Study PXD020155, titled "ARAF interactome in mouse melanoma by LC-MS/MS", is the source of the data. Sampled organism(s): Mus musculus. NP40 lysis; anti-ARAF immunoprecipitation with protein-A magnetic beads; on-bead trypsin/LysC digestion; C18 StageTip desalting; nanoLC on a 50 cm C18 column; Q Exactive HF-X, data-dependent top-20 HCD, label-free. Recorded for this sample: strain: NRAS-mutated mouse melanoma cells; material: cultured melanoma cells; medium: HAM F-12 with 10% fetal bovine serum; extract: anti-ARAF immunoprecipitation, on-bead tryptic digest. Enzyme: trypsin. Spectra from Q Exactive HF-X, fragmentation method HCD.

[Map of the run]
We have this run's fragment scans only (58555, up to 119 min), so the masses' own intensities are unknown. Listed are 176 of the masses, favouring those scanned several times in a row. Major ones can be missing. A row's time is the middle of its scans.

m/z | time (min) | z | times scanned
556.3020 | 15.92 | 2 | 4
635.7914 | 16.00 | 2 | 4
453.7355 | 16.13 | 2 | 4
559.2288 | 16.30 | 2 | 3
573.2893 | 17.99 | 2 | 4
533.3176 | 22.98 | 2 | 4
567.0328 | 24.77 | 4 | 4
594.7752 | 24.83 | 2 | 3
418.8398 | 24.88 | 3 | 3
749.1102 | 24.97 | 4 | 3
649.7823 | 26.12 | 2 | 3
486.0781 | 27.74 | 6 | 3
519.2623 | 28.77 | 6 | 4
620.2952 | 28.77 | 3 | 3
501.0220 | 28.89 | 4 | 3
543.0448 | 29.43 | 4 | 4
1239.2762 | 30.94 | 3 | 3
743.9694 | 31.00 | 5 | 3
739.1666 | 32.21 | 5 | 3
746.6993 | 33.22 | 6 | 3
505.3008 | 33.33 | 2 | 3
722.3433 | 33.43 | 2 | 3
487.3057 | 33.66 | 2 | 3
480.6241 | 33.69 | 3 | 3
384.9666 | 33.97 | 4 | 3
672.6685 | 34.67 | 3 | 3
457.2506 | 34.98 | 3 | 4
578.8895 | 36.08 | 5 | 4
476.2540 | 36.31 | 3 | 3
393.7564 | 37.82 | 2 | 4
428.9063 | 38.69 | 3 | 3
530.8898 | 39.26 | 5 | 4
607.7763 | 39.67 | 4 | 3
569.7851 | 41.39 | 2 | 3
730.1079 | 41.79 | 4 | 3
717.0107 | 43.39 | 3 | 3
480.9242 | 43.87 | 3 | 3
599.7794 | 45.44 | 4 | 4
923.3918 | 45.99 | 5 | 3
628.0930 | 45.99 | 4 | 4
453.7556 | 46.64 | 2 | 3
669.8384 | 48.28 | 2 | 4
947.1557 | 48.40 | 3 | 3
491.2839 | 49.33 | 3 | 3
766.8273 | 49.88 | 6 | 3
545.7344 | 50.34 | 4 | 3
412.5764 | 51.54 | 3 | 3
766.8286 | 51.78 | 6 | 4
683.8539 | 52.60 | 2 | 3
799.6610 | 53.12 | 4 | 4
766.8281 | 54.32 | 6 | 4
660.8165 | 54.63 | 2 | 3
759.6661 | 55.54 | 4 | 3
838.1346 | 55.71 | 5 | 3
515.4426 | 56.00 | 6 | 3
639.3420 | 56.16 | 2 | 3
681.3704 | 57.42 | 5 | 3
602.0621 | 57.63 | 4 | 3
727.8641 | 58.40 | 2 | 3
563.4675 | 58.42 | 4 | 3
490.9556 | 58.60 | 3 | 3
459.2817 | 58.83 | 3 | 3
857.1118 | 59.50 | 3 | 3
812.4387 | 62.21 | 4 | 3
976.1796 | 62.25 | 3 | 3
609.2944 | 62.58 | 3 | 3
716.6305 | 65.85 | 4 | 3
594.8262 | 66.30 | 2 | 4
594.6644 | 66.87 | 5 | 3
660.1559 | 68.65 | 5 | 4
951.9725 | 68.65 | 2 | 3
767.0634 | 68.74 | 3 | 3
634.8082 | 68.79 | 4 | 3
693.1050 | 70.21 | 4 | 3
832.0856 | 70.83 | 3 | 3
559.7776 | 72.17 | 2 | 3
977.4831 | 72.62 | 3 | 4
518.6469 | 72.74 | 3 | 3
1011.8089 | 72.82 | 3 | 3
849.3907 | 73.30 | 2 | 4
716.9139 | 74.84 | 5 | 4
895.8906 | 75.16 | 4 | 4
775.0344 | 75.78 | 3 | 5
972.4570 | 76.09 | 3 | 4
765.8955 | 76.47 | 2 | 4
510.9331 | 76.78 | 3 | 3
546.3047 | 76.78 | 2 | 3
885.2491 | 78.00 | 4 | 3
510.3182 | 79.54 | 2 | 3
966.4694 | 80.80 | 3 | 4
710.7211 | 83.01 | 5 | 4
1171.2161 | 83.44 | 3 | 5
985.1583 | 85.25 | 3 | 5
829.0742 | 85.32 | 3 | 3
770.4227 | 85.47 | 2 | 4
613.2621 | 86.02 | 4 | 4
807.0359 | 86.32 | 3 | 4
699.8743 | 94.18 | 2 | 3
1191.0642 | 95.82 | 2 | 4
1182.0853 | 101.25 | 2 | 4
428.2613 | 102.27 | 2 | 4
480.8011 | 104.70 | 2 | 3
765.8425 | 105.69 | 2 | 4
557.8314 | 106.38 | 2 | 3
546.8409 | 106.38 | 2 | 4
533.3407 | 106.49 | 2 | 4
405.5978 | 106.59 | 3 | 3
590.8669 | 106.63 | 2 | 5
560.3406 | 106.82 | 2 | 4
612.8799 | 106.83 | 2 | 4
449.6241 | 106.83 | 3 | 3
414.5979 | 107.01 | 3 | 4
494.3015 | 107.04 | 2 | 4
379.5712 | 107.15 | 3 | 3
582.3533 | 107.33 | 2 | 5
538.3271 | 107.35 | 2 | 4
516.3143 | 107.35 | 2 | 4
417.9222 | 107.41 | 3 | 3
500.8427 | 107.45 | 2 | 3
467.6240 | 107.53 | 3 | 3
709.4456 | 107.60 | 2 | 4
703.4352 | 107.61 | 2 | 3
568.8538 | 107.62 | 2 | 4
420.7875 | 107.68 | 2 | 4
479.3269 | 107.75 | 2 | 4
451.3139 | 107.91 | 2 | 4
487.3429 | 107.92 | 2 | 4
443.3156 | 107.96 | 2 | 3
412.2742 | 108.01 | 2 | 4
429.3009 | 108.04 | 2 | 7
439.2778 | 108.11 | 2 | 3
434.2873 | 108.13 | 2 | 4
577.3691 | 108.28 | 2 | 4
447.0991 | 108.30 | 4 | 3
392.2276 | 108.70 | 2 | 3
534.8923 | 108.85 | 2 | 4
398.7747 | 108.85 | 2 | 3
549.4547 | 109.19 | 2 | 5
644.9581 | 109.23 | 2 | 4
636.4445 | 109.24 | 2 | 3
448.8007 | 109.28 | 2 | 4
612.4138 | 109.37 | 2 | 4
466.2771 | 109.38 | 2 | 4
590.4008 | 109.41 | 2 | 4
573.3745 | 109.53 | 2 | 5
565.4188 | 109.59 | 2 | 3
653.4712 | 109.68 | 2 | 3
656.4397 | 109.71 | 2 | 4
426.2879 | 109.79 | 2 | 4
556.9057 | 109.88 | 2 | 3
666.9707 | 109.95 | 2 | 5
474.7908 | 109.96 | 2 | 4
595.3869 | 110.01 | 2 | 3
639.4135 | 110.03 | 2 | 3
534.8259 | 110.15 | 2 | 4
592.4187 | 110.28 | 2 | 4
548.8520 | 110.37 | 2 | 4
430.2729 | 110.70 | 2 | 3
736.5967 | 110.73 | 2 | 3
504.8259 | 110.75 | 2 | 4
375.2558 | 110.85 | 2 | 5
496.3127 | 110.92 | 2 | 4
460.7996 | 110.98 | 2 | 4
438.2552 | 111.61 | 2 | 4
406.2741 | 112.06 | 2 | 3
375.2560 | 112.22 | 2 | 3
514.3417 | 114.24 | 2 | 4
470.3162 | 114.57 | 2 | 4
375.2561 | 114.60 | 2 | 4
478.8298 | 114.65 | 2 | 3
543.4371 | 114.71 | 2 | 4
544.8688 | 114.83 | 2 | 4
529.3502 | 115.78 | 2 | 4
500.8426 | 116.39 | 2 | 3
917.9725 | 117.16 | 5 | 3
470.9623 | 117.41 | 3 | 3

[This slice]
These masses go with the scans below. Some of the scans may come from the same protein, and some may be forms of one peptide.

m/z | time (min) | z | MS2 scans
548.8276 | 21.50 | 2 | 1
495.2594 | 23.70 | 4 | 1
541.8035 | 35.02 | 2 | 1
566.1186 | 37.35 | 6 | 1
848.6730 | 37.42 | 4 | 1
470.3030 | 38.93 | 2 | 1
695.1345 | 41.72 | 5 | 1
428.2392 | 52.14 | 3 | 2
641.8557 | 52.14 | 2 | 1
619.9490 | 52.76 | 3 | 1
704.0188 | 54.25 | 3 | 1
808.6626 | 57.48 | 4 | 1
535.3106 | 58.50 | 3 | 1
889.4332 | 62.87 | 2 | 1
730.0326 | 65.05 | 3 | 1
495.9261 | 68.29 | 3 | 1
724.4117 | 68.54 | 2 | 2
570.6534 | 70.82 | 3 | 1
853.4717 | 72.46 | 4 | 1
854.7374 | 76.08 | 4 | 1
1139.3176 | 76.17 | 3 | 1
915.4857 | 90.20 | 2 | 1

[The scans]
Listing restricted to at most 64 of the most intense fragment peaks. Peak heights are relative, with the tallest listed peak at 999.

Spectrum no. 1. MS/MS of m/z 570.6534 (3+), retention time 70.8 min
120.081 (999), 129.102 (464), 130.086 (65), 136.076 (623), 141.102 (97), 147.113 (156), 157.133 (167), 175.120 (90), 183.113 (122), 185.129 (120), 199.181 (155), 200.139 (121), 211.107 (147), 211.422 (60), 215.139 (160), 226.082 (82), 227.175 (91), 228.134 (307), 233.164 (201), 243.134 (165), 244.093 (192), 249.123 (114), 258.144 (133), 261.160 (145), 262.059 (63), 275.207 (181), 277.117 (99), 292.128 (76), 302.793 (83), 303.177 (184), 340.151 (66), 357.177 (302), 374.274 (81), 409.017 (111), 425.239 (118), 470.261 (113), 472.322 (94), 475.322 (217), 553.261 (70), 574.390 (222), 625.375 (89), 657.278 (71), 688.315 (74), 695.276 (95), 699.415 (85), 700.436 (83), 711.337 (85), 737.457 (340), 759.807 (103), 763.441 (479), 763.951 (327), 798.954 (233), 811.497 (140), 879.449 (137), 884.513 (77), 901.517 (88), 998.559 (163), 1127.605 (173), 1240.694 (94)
Putative peptide: LNELLENFYVTVKK (prob. 99%)
Protein: Uncharacterized protein KIAA1958 homolog (Q8C4P0)
Ions assigned: 120.081 imm(F), 129.102 y1-H2O, 130.086 y1-NH3, 136.076 imm(Y), 147.113 y1, 199.181 internal-LL-CO, 200.139 a2, 211.107 b2-NH3, 215.139 internal-EL-CO, 226.082 internal-NE-H2O, 227.175 internal-LL, 228.134 b2, 243.134 internal-EL, 244.093 internal-NE, 275.207 y2, 340.151 b3-NH3, 357.177 b3, 374.274 y3, 470.261 b4, 475.322 y4, 574.390 y5, 737.457 y6, 884.513 y7, 998.559 y8, 1127.605 y9, 1240.694 y10

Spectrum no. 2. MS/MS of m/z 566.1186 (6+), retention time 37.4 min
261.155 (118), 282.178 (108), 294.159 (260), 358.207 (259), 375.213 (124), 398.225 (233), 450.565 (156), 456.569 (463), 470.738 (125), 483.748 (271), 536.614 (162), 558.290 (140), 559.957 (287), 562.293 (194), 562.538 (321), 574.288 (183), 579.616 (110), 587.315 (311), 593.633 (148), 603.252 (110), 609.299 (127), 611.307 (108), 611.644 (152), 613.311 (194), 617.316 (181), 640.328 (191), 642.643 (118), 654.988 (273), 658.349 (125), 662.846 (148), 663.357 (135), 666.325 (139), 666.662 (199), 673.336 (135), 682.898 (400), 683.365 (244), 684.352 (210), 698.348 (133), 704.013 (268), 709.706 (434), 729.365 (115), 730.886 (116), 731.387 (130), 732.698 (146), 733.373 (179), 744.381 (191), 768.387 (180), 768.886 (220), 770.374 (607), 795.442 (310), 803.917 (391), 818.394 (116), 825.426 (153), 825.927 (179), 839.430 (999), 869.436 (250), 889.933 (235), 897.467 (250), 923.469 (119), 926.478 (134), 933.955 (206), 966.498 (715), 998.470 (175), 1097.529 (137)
Putative peptide: VSLASPNRGPPGAHGTAHQVTMQMPVSTSHPNK (prob. 60%) / something else (prob. 40%)
Protein: Uncharacterized protein KIAA1958 homolog (Q8C4P0), if the peptide is right
Ions assigned: 261.155 y2, 282.178 b3-H2O, 358.207 y3, 483.748 y9^2+, 558.290 b12-H2O^2+, 609.299 internal-PVSTSH, 613.311 y11^2+, 662.846 b14-NH3^2+, 666.325 y6-NH3, 770.374 y7, 869.436 y8, 966.498 y9, 1097.529 y10

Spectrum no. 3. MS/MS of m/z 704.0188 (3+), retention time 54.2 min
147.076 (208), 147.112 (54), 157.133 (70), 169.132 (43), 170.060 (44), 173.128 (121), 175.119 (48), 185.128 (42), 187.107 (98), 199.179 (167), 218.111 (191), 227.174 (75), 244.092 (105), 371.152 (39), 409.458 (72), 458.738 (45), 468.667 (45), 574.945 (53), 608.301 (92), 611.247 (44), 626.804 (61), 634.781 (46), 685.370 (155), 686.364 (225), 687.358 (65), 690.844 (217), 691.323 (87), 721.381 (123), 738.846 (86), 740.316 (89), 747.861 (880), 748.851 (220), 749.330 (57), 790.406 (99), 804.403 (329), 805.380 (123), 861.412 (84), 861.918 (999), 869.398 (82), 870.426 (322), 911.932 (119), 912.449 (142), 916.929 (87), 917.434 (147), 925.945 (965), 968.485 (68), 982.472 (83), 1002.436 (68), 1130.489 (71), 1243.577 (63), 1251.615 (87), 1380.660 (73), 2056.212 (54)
Putative peptide: IIEDHLASRSEENIDQLAG (prob. 99%)
Protein: Histone PARylation factor 1 (Hpf1, Q8CFE2)
Ions assigned: 147.076 y2, 157.133 internal-LA-CO, 185.128 internal-LA, 199.179 a2, 227.174 b2, 244.092 internal-EN, 608.301 b5, 690.844 b12^2+, 721.381 b6, 738.846 b13-H2O^2+, 747.861 b13^2+, 804.403 b14^2+, 861.918 b15^2+, 869.398 y16-NH3^2+, 916.929 b16-H2O^2+, 917.434 b16-NH3^2+, 925.945 b16^2+, 982.472 b17^2+, 1251.615 b11, 1380.660 b12

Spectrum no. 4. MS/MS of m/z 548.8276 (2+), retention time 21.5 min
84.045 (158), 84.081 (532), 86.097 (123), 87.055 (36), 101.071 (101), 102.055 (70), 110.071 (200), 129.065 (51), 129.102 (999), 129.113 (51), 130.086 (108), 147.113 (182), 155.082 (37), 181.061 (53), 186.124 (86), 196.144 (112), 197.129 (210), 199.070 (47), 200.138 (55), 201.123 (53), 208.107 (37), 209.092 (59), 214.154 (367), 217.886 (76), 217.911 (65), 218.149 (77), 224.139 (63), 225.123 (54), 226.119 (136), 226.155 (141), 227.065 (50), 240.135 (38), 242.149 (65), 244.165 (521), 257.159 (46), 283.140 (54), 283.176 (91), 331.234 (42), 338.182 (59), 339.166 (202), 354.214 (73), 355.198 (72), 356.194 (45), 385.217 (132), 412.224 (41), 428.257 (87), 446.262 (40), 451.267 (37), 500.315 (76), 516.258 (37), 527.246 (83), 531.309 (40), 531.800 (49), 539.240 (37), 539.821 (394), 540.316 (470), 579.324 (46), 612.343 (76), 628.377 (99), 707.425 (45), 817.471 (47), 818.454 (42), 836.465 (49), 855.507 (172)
Putative peptide: QINLQKQPK (prob. 99%)
Protein: Serine/threonine-protein kinase PAK 2 (Pak2, Q8CIN4)
Ions assigned: 84.045 imm(Q-NH3), 84.081 imm(K-NH3), 86.097 imm(L/I), 87.055 imm(N), 101.071 a1, 129.102 y1-H2O, 130.086 y1-NH3, 147.113 y1, 214.154 a2, 224.139 b2-H2O, 225.123 b2-NH3, 226.119 internal-QP, 226.155 y2-H2O, 242.149 b2, 244.165 y2, 257.159 internal-QK, 338.182 b3-H2O, 339.166 b3-NH3, 354.214 b6-H2O^2+, 355.198 y3-NH3, 356.194 b3, 385.217 internal-QKQ, 428.257 y7^2+, 451.267 b4-H2O, 500.315 y4, 539.821 precursor-H2O^2+, 540.316 precursor-NH3^2+, 579.324 b5-H2O, 628.377 y5, 707.425 b6-H2O, 836.465 b7-NH3, 855.507 y7

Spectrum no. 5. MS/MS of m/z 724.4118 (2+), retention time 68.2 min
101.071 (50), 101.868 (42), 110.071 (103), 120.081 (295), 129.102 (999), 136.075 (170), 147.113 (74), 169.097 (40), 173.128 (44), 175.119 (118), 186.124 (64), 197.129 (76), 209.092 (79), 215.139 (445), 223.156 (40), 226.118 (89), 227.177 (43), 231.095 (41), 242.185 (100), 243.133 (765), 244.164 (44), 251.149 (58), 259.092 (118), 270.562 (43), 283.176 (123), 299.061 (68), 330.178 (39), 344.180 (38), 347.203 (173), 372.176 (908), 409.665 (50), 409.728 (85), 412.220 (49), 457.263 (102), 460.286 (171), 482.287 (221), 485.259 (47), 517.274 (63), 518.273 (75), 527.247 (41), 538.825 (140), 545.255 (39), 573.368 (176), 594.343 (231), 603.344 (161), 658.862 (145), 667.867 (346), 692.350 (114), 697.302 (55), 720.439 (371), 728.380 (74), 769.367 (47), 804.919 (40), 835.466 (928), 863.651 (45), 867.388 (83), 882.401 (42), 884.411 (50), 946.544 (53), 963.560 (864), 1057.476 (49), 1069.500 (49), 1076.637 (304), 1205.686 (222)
Putative peptide: IEEIKDFLLTAR (prob. 99%)
Protein: Large ribosomal subunit protein eL38 (Rpl38, Q9JJI8)
Ions assigned: 120.081 imm(F), 175.119 y1, 215.139 a2, 231.095 internal-EE-CO, 242.185 internal-IK, 243.133 b2, 259.092 internal-EE, 330.178 y3-NH3, 344.180 a3, 347.203 y3, 372.176 b3, 457.263 a4, 460.286 y4, 482.287 y8^2+, 485.259 b4, 538.825 y9^2+, 573.368 y5, 594.343 y10-H2O^2+, 603.344 y10^2+, 658.862 y11-H2O^2+, 667.867 y11^2+, 720.439 y6, 728.380 b6, 835.466 y7, 963.560 y8, 1076.637 y9, 1205.686 y10

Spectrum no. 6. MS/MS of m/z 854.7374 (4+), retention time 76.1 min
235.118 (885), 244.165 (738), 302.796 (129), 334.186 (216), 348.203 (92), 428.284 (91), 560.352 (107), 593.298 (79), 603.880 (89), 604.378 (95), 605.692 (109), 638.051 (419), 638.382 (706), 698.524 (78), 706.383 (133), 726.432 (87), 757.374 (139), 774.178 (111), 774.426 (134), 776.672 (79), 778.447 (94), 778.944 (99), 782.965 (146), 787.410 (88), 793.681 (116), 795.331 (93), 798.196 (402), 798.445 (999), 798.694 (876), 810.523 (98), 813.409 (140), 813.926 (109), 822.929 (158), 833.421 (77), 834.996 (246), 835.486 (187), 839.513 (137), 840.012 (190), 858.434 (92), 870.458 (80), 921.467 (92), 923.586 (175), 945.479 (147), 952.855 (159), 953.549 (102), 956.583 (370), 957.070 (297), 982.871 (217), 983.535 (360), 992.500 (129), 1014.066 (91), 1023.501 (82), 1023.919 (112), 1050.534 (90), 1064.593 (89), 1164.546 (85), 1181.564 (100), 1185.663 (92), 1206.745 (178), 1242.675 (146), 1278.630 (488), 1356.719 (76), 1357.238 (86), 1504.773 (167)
Putative peptide: LIPHVTSAINTELDPHILSASPSVISRPIIPK (prob. 90%)
Protein: Uncharacterized protein KIAA1958 homolog (Q8C4P0)
Ions assigned: 244.165 y2, 334.186 internal-PHV, 348.203 internal-IPH, 560.352 b5, 593.298 internal-PHVTSA, 603.880 y11^2+, 604.378 y11^2+ iso1, 605.692 y17^3+, 638.051 y18^3+, 638.382 y12-H2O^2+, 726.432 y14^2+, 782.965 y15^2+, 798.196 y30^4+, 798.445 y30^4+ iso1, 798.694 y30^4+ iso2, 810.523 y7, 839.513 y16^2+, 840.012 y16^2+ iso1, 923.586 y8, 952.855 y27^3+, 956.583 y18^2+, 982.871 b28^3+, 1014.066 y19^2+, 1185.663 y22^2+, 1206.745 y11, 1242.675 y23^2+, 1504.773 b14

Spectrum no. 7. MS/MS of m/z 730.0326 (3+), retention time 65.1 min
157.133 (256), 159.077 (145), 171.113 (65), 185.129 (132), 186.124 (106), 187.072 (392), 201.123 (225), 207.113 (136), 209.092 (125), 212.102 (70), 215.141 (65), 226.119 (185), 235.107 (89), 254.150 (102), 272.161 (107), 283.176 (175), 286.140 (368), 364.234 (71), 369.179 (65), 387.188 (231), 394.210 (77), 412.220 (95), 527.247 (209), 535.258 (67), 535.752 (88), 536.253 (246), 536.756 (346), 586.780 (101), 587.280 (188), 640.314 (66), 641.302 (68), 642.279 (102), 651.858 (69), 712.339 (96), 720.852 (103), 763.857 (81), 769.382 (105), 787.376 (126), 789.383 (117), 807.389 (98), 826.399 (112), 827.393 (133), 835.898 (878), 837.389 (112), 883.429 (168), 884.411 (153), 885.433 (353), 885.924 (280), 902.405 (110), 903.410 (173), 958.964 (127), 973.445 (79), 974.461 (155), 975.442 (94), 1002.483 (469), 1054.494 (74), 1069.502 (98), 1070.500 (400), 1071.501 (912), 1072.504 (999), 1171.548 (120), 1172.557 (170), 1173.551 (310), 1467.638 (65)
Putative peptide: AISFVGSNQAGEYIFERGSR (prob. 90%)
Protein: Methylmalonate-semialdehyde/malonate-semialdehyde dehydrogenase [acylating], mitochondrial (Aldh6a1, Q9EQ20)
Ions assigned: 157.133 a2, 185.129 b2, 254.150 b3-H2O, 272.161 b3, 807.389 y14^2+, 835.898 y15^2+, 885.433 y16^2+, 958.964 y17^2+, 1002.483 y18^2+

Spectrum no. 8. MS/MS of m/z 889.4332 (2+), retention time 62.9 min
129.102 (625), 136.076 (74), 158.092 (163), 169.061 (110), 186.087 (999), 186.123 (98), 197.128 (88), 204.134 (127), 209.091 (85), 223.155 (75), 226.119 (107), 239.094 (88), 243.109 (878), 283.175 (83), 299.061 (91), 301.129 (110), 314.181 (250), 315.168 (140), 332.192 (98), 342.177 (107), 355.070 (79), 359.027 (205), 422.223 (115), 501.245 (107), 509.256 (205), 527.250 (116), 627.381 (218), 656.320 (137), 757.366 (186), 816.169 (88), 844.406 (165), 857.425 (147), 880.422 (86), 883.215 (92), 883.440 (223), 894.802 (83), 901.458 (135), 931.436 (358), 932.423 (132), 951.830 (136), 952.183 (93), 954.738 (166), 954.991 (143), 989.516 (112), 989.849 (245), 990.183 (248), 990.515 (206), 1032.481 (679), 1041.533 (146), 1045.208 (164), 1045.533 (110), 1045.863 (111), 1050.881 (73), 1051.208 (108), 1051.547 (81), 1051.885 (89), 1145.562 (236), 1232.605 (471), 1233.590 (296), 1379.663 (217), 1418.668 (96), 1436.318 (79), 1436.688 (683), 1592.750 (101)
Putative peptide: NAGVGFSITSSTFSSSTK (prob. 99%)
Protein: Uncharacterized protein KIAA1958 homolog (Q8C4P0)
Ions assigned: 129.102 y1-H2O, 158.092 a2, 169.061 b2-NH3, 186.087 b2, 243.109 b3, 314.181 a4, 342.177 b4, 422.223 y4, 509.256 y5, 656.320 y6, 757.366 y7, 844.406 y8, 880.422 precursor-H2O^2+, 931.436 y9, 1032.481 y10, 1145.562 y11, 1232.605 y12, 1379.663 y13, 1418.668 y14-H2O, 1436.688 y14

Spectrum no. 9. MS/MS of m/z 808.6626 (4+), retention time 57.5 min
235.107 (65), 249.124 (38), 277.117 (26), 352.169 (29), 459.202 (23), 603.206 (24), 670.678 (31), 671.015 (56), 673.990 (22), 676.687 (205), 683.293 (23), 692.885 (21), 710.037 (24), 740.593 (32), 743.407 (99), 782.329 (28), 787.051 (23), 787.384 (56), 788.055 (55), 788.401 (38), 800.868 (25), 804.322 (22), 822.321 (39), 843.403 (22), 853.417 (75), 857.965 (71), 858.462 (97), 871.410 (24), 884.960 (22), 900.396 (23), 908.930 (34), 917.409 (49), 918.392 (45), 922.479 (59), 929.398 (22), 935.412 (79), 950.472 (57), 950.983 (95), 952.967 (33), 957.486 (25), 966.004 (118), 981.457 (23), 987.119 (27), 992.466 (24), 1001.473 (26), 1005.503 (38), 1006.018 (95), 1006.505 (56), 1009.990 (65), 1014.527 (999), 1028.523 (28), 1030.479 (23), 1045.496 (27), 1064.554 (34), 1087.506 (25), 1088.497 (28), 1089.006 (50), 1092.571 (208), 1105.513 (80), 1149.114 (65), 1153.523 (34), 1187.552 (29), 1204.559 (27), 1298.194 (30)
Putative peptide: SFNSDSPSIIGVPSETQTSPVERYPGRPVK (prob. 90%)
Protein: Uncharacterized protein KIAA1958 homolog (Q8C4P0)
Ions assigned: 235.107 b2, 676.687 y18^3+, 692.885 y12^2+, 743.407 y13^2+, 804.322 b8-H2O, 822.321 b8, 857.965 y15^2+, 858.462 y15^2+ iso1, 917.409 b9-H2O, 918.392 b9-NH3, 922.479 y16^2+, 935.412 b9, 957.486 y17-NH3^2+, 966.004 y17^2+, 1006.018 y18-NH3^2+, 1014.527 y18^2+, 1030.479 b10-H2O, 1087.506 b11-H2O, 1088.497 b11-NH3, 1092.571 y20^2+, 1105.513 b11, 1149.114 y21^2+, 1187.552 b12-NH3

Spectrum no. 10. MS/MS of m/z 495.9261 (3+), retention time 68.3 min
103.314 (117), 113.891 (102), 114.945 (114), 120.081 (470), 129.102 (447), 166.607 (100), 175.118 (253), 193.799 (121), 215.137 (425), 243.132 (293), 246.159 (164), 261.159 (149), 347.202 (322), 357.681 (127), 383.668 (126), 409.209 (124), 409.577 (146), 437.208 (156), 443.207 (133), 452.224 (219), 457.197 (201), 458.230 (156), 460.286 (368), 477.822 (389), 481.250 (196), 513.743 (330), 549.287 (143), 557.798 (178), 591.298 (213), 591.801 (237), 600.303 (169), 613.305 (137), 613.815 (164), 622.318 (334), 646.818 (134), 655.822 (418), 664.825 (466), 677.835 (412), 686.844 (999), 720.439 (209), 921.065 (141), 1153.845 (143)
Compared with scan 5, the neutral mass is about 37.95 Da heavier. The peaks in common include scan 5's b2, y1, y3, y4 and y6. Shifted by that mass, divided by the ion's charge: that scan's y9^2+ to 557.798, y10^2+ to 622.318, y11^2+ to 686.844.
Putative peptide: IEEIKDFLLTAR with a calcium ion in place of two protons (+37.947 Da); the site is not settled (prob. 90%)
Protein: Large ribosomal subunit protein eL38 (Rpl38, Q9JJI8)
Ions assigned: 120.081 imm(F), 175.118 y1, 215.137 a2, 243.132 b2, 246.159 y2, 261.159 internal-FL, 347.202 y3, 383.668 b6^2+, 437.208 y7^2+, 457.197 b7^2+, 458.230 y11^3+, 460.286 y4, 513.743 b8^2+, 549.287 y9-NH3^2+, 557.798 y9^2+, 613.305 y10-H2O^2+, 613.815 y10-NH3^2+, 622.318 y10^2+, 677.835 y11-H2O^2+, 686.844 y11^2+, 720.439 y6

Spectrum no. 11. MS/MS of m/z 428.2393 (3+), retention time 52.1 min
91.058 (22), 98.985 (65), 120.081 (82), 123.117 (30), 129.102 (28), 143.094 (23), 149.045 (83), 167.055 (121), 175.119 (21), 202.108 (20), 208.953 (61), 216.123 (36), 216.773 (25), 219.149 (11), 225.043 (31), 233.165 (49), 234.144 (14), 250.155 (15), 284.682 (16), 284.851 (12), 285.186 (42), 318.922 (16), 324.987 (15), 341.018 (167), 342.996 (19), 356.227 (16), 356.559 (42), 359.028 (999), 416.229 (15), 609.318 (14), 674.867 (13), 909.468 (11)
Putative peptide: LFIDGKFVESK (prob. 90%)
Protein: Methylmalonate-semialdehyde/malonate-semialdehyde dehydrogenase [acylating], mitochondrial (Aldh6a1, Q9EQ20)
Ions assigned: 120.081 imm(F), 129.102 y1-H2O, 233.165 a2, 234.144 y2, 356.227 b3-H2O, 609.318 y5, 909.468 y8

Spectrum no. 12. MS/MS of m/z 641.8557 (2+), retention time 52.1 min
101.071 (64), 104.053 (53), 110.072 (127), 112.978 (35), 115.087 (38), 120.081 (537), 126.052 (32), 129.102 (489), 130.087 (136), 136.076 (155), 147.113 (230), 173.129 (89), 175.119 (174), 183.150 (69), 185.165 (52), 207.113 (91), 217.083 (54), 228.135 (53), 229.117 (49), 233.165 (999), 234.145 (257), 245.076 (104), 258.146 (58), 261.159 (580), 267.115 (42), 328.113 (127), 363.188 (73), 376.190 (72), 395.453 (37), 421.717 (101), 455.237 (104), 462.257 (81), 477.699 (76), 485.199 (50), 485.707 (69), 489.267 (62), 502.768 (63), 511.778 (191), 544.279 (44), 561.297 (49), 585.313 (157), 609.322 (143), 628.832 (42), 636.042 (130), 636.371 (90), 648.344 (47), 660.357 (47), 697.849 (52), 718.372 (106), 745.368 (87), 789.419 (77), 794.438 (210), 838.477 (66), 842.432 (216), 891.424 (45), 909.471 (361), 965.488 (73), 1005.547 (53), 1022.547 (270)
The same neutral mass as scan 11, at another charge and at about the same time. Recurring here: that scan's y2, y5 and y8.
Putative peptide: LFIDGKFVESK (prob. 99%)
Protein: Methylmalonate-semialdehyde/malonate-semialdehyde dehydrogenase [acylating], mitochondrial (Aldh6a1, Q9EQ20)
Ions assigned: 120.081 imm(F), 129.102 y1-H2O, 130.087 y1-NH3, 147.113 y1, 217.083 internal-ES, 229.117 internal-ID, 233.165 a2, 234.145 y2, 261.159 b2, 363.188 y3, 455.237 y8^2+, 462.257 y4, 489.267 b4, 502.768 y9-H2O^2+, 511.778 y9^2+, 585.313 y10^2+, 609.322 y5, 794.438 y7, 909.471 y8, 1022.547 y9

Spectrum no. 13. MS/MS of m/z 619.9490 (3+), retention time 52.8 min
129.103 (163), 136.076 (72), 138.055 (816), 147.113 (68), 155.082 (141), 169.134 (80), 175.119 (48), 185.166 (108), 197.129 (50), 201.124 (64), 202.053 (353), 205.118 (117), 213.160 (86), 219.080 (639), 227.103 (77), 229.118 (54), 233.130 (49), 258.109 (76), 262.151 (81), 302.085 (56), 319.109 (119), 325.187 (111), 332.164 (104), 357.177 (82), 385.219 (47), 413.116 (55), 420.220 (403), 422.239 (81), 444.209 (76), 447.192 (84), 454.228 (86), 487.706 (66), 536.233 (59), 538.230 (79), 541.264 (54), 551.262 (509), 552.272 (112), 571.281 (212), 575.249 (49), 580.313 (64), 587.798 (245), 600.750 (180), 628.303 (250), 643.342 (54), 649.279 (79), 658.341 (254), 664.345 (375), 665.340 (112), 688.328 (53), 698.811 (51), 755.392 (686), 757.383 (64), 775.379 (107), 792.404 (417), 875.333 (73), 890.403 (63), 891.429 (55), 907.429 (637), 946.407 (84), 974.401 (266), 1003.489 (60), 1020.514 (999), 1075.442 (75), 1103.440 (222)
Putative peptide: no peptide assigned
Several fragments fit a peptide of similar m/z: AM[Oxidation]LDQLMGTSR/2 at m/z 619.80, with 175.119 y1, 219.080 b2, 262.151 y2, 332.164 b3, 420.220 y4, 447.192 b4, 551.262 y5, 575.249 b5, 664.345 y6, 792.404 y7, 907.429 y8, 1020.514 y9

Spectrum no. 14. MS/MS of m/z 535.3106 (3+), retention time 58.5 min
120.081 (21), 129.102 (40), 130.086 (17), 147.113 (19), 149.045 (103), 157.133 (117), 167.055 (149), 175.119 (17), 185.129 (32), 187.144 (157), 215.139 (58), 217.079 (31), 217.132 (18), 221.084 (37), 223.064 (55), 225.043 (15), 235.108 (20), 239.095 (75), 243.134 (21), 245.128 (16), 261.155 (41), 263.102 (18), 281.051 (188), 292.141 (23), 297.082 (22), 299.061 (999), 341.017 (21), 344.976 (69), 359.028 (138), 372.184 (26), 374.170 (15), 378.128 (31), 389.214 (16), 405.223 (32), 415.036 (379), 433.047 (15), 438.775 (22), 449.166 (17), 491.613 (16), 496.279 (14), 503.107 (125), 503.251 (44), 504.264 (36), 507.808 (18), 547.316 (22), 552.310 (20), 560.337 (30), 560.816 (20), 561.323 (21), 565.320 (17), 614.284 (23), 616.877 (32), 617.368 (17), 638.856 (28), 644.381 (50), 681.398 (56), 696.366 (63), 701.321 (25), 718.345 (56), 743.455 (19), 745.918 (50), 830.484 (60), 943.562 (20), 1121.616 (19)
Against scan 5, the neutral mass is about 156.10 Da heavier. The peaks in common include scan 5's b2 and y1. Moved by the same mass, divided by the ion's charge: scan 5's y8^2+ to 560.337 (y9^2+ here), y9^2+ to 616.877 (y10^2+ here), y10^2+ to 681.398 (y11^2+ here), y11^2+ to 745.918 (y12^2+ here).
Putative peptide: IEEIKDFLLTARR (prob. 90%)
Protein: Large ribosomal subunit protein eL38 (Rpl38, Q9JJI8)
Ions assigned: 120.081 imm(F), 175.119 y1, 215.139 a2, 243.134 b2, 438.775 y7^2+, 560.337 y9^2+, 616.877 y10^2+, 681.398 y11^2+, 745.918 y12^2+

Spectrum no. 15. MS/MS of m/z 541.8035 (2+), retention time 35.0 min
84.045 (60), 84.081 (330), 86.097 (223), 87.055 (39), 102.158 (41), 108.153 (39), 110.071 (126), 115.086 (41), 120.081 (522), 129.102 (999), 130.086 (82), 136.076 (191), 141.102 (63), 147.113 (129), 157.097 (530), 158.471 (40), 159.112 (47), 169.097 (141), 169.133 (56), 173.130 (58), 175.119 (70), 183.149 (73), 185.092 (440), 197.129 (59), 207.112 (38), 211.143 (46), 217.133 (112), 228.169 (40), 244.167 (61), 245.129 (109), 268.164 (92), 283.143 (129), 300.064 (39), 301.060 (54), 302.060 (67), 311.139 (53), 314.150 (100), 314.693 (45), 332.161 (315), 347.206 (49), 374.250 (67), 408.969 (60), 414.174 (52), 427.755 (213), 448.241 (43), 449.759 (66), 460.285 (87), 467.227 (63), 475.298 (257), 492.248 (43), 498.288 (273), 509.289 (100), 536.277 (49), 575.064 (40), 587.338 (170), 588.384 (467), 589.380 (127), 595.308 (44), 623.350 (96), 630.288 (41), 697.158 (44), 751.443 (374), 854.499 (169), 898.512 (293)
Putative peptide: SPFYLTARK (prob. 99%)
Protein: Uncharacterized protein KIAA1958 homolog (Q8C4P0)
Ions assigned: 84.081 imm(K-NH3), 86.097 imm(L/I), 120.081 imm(F), 129.102 y1-H2O, 130.086 y1-NH3, 136.076 imm(Y), 147.113 y1, 157.097 a2, 185.092 b2, 217.133 internal-PF-CO, 245.129 internal-PF, 283.143 internal-FY-CO, 311.139 internal-FY, 314.150 b3-H2O, 332.161 b3, 374.250 y3, 449.759 y7^2+, 475.298 y4, 498.288 y8^2+, 588.384 y5, 751.443 y6, 898.512 y7

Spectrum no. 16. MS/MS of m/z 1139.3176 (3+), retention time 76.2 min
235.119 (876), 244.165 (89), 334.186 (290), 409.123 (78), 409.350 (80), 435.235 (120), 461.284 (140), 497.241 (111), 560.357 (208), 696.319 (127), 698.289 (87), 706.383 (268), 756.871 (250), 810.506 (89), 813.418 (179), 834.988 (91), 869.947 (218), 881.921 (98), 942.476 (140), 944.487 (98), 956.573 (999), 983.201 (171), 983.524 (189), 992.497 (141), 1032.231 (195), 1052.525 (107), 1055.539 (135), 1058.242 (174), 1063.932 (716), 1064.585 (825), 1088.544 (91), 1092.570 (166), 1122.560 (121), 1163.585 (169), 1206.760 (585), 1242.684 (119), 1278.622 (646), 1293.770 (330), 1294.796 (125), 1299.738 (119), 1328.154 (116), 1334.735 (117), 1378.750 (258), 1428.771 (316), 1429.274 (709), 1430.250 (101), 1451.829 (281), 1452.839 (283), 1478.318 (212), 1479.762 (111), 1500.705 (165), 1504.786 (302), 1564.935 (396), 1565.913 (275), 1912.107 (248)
The same neutral mass as scan 6, at another charge and at about the same time. Recurring here: scan 6's b5, b14, y2, y7, y11, y18^2+ and y23^2+.
Putative peptide: LIPHVTSAINTELDPHILSASPSVISRPIIPK (prob. 90%)
Protein: Uncharacterized protein KIAA1958 homolog (Q8C4P0)
Ions assigned: 244.165 y2, 334.186 internal-PHV, 461.284 b4, 560.357 b5, 810.506 y7, 869.947 b16^2+, 956.573 y18^2+, 1206.760 y11, 1242.684 y23^2+, 1293.770 y12, 1334.735 y25^2+, 1428.771 y27^2+, 1429.274 y27^2+ iso1, 1451.829 y14, 1452.839 y14 iso1, 1478.318 y28^2+, 1504.786 b14, 1564.935 y15, 1912.107 y18

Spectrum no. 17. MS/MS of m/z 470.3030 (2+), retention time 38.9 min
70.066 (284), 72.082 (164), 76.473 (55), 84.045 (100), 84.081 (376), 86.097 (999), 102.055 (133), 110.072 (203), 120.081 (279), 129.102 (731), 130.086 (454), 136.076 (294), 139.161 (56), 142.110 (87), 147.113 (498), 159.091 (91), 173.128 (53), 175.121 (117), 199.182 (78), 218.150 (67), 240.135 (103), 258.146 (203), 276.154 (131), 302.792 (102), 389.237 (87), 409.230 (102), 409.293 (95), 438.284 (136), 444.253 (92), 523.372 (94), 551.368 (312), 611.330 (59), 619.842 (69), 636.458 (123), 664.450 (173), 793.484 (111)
Putative peptide: RLPALLEK (prob. 98%)
Protein: Inositol 1,4,5-trisphosphate-gated calcium channel ITPR1 (Itpr1, P11881) (or a close relative)
Ions assigned: 70.066 imm(P), 84.045 imm(E-H2O), 84.081 imm(K-NH3), 86.097 imm(L/I), 102.055 imm(E), 129.102 y1-H2O, 130.086 y1-NH3, 147.113 y1, 258.146 y2-H2O, 276.154 y2, 389.237 y3, 438.284 b4, 523.372 a5, 551.368 b5, 636.458 a6, 664.450 b6, 793.484 b7

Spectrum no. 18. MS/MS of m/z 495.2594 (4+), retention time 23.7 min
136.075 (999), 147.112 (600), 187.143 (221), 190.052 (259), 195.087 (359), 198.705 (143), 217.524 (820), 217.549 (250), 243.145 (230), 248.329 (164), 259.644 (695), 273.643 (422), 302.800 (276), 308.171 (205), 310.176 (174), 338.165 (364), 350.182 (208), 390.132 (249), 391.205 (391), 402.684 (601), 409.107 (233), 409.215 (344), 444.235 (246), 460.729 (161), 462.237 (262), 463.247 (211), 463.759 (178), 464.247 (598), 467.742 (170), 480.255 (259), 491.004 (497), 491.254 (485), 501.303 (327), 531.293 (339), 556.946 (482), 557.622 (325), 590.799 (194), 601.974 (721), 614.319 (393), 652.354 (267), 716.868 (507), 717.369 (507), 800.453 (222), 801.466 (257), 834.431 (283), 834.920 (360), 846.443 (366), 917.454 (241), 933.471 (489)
Putative peptide: HGLTHEELKSPREPGYK (prob. 99%)
Protein: Thyroid hormone receptor-associated protein 3 (Thrap3, Q569Z6)
Ions assigned: 136.075 imm(Y), 147.112 y1, 195.087 b2, 273.643 b5^2+, 308.171 b3, 310.176 y2, 338.165 b6^2+, 391.205 b4-H2O, 402.684 b7^2+, 409.215 b4, 464.247 y4, 480.255 internal-PREP, 491.004 precursor-NH3^4+, 491.254 precursor-NH3^4+ iso1, 531.293 y9^2+, 556.946 b15^3+, 557.622 y14^3+, 614.319 y16^3+, 652.354 y11^2+, 716.868 y12^2+, 717.369 y12^2+ iso1, 834.920 b15^2+, 846.443 y7, 917.454 b8, 933.471 y8

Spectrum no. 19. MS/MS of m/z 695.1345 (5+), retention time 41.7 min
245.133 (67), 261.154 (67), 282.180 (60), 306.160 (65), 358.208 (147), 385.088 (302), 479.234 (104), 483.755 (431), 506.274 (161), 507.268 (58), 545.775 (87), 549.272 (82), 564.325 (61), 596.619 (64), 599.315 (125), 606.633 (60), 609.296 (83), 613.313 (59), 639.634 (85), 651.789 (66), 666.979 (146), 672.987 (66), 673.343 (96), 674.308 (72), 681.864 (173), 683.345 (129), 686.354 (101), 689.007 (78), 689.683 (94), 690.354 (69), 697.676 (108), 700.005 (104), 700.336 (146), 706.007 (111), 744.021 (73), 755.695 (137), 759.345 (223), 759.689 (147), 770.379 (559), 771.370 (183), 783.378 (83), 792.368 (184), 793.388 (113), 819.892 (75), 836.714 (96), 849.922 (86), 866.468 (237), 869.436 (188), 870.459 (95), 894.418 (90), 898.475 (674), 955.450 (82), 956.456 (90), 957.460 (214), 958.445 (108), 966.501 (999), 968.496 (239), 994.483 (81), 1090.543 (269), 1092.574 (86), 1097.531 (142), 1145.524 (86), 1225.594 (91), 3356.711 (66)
Putative peptide: VSLAS[Phospho]PNRGPPGAHGTAHQVTMQMPVSTSHPNK (prob. 65%) / VS[Phospho]LASPNRGPPGAHGTAHQVTMQMPVSTSHPNK (prob. 15%) / something else (prob. 20%)
Protein: Uncharacterized protein KIAA1958 homolog (Q8C4P0), if the peptide is right
Ions assigned, assuming the first: 261.154 y2, 282.180 b3-H2O, 358.208 y3, 483.755 y9^2+, 549.272 y10^2+, 596.619 b18^3+, 609.296 internal-PVSTSH, 613.313 y11^2+, 683.345 y6, 706.007 b21^3+, 770.379 y7, 792.368 b23^3+, 869.436 y8, 894.418 b18^2+, 958.445 b19^2+, 966.501 y9, 1097.531 y10, 1225.594 y11

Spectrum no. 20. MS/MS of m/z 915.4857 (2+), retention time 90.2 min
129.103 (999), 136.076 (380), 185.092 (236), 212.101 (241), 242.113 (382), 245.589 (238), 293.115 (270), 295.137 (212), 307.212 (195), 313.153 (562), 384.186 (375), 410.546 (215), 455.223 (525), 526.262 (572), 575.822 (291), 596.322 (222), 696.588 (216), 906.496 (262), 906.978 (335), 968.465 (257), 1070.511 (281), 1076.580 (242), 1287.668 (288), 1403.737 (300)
Putative peptide: [Acetyl]-AAGAAAALAFLNQESRAR (prob. 90%)
Protein: Nucleoplasmin-3 (Npm3, Q9CPP0)
Ions assigned: 185.092 b2, 242.113 b3, 295.137 b4-H2O, 313.153 b4, 384.186 b5, 455.223 b6, 526.262 b7, 596.322 y10^2+, 906.496 precursor-H2O^2+, 906.978 precursor-NH3^2+, 1287.668 y11-NH3

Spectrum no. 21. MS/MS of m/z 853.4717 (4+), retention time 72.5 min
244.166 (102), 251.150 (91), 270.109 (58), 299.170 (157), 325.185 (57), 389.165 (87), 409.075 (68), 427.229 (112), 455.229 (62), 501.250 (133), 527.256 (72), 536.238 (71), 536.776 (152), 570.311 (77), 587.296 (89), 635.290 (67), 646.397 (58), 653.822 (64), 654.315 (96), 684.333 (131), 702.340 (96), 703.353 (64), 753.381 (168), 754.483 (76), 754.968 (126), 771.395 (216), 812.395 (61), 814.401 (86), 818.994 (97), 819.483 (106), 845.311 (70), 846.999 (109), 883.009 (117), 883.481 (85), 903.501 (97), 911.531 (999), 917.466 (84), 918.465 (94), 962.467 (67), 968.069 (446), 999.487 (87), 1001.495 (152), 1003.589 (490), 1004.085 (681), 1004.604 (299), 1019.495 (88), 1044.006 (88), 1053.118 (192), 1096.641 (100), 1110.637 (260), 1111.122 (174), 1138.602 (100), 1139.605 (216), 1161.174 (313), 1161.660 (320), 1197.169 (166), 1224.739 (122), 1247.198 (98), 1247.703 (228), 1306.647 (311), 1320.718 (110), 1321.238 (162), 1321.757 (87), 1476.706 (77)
Putative peptide: IGQGASGTVFTATDVALGQEVAIKQINLQKQPK (prob. 99%)
Protein: Serine/threonine-protein kinase PAK 2 (Pak2, Q8CIN4)
Ions assigned: 244.166 y2, 299.170 b3, 389.165 internal-TATD, 427.229 b5, 654.315 b8-H2O, 753.381 b9-H2O, 754.483 y13^2+, 771.395 b9, 818.994 y14^2+, 883.009 y15^2+, 911.531 y16^2+, 918.465 b10, 968.069 y17^2+, 1001.495 b11-H2O, 1003.589 y18^2+, 1004.085 y18^2+ iso1, 1053.118 y19^2+, 1096.641 y9, 1110.637 y20^2+, 1161.174 y21^2+, 1224.739 y10, 1247.198 y23^2+, 1247.703 y23^2+ iso1, 1306.647 b14, 1320.718 y24^2+, 1476.706 b16

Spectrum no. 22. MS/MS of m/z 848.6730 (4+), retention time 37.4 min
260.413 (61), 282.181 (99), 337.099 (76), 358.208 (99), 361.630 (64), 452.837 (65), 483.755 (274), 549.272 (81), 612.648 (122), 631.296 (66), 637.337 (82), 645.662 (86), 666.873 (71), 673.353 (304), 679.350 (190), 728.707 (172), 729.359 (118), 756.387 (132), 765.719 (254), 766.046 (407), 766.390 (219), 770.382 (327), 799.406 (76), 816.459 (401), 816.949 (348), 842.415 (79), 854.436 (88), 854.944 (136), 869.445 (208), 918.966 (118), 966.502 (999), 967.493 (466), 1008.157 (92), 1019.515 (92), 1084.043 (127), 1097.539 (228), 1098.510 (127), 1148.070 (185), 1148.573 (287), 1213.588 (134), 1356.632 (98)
Putative peptide: VSLASPNRGPPGAHGTAHQVTMQMPVSTSHPNK (prob. 90%)
Protein: Uncharacterized protein KIAA1958 homolog (Q8C4P0)
Ions assigned: 282.181 b3-H2O, 358.208 y3, 483.755 y9^2+, 549.272 y10^2+, 612.648 b19^3+, 645.662 b20^3+, 679.350 b21^3+, 765.719 b23^3+, 770.382 y7, 854.436 b18^2+, 854.944 b18^2+ iso1, 869.445 y8, 966.502 y9, 1084.043 b22^2+, 1097.539 y10, 1148.070 b23^2+, 1148.573 b23^2+ iso1, 1213.588 b24^2+, 1356.632 y12

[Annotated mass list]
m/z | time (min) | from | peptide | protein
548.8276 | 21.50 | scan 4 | QINLQKQPK | Pak2
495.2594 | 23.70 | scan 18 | HGLTHEELKSPREPGYK | Thrap3
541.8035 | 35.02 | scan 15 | SPFYLTARK | Uncharacterized protein KIAA1958 homolog (Q8C4P0)
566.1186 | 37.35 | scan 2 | VSLASPNRGPPGAHGTAHQVTMQMPVSTSHPNK (uncertain) | Uncharacterized protein KIAA1958 homolog (Q8C4P0), if the peptide is right
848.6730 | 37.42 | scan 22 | VSLASPNRGPPGAHGTAHQVTMQMPVSTSHPNK | Uncharacterized protein KIAA1958 homolog (Q8C4P0)
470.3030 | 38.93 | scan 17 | RLPALLEK | Itpr1 (or a close relative)
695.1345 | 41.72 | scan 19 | VSLAS[Phospho]PNRGPPGAHGTAHQVTMQMPVSTSHPNK (uncertain) | Uncharacterized protein KIAA1958 homolog (Q8C4P0), if the peptide is right
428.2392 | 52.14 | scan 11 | LFIDGKFVESK | Aldh6a1
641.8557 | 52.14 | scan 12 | LFIDGKFVESK | Aldh6a1
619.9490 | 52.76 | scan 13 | no label | -
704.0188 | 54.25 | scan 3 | IIEDHLASRSEENIDQLAG | Hpf1
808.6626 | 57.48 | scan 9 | SFNSDSPSIIGVPSETQTSPVERYPGRPVK | Uncharacterized protein KIAA1958 homolog (Q8C4P0)
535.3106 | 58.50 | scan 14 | IEEIKDFLLTARR | Rpl38
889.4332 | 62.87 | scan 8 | NAGVGFSITSSTFSSSTK | Uncharacterized protein KIAA1958 homolog (Q8C4P0)
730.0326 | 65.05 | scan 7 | AISFVGSNQAGEYIFERGSR | Aldh6a1
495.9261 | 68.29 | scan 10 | IEEIKDFLLTAR + a calcium ion in place of two protons (+37.947 Da) (site open) | Rpl38
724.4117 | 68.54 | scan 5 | IEEIKDFLLTAR | Rpl38
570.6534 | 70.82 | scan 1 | LNELLENFYVTVKK | Uncharacterized protein KIAA1958 homolog (Q8C4P0)
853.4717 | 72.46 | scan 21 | IGQGASGTVFTATDVALGQEVAIKQINLQKQPK | Pak2
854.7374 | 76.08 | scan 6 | LIPHVTSAINTELDPHILSASPSVISRPIIPK | Uncharacterized protein KIAA1958 homolog (Q8C4P0)
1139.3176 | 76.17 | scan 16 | LIPHVTSAINTELDPHILSASPSVISRPIIPK | Uncharacterized protein KIAA1958 homolog (Q8C4P0)
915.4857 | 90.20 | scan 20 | [Acetyl]-AAGAAAALAFLNQESRAR | Npm3

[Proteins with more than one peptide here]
- Scans 1, 6, 8, 9, 15, 16 and 22: 6 peptides of Uncharacterized protein KIAA1958 homolog (Q8C4P0). These scans cover residues 79-108, 252-283, 287-319, 454-467, 491-508 and 650-658 of its 716 residues. Scans 2 and 19 may belong here too.
- Scans 4 and 21: 2 peptides of Serine/threonine-protein kinase PAK 2 (Pak2, Q8CIN4). These scans cover residues 255-287 of its 524 residues.
- Scans 5, 10 and 14: 2 peptides of Large ribosomal subunit protein eL38 (Rpl38, Q9JJI8). These scans cover residues 5-17 of its 70 residues.
- Scans 7, 11 and 12: 2 peptides of Methylmalonate-semialdehyde/malonate-semialdehyde dehydrogenase [acylating], mitochondrial (Aldh6a1, Q9EQ20). These scans cover residues 42-52 and 256-275 of its 535 residues.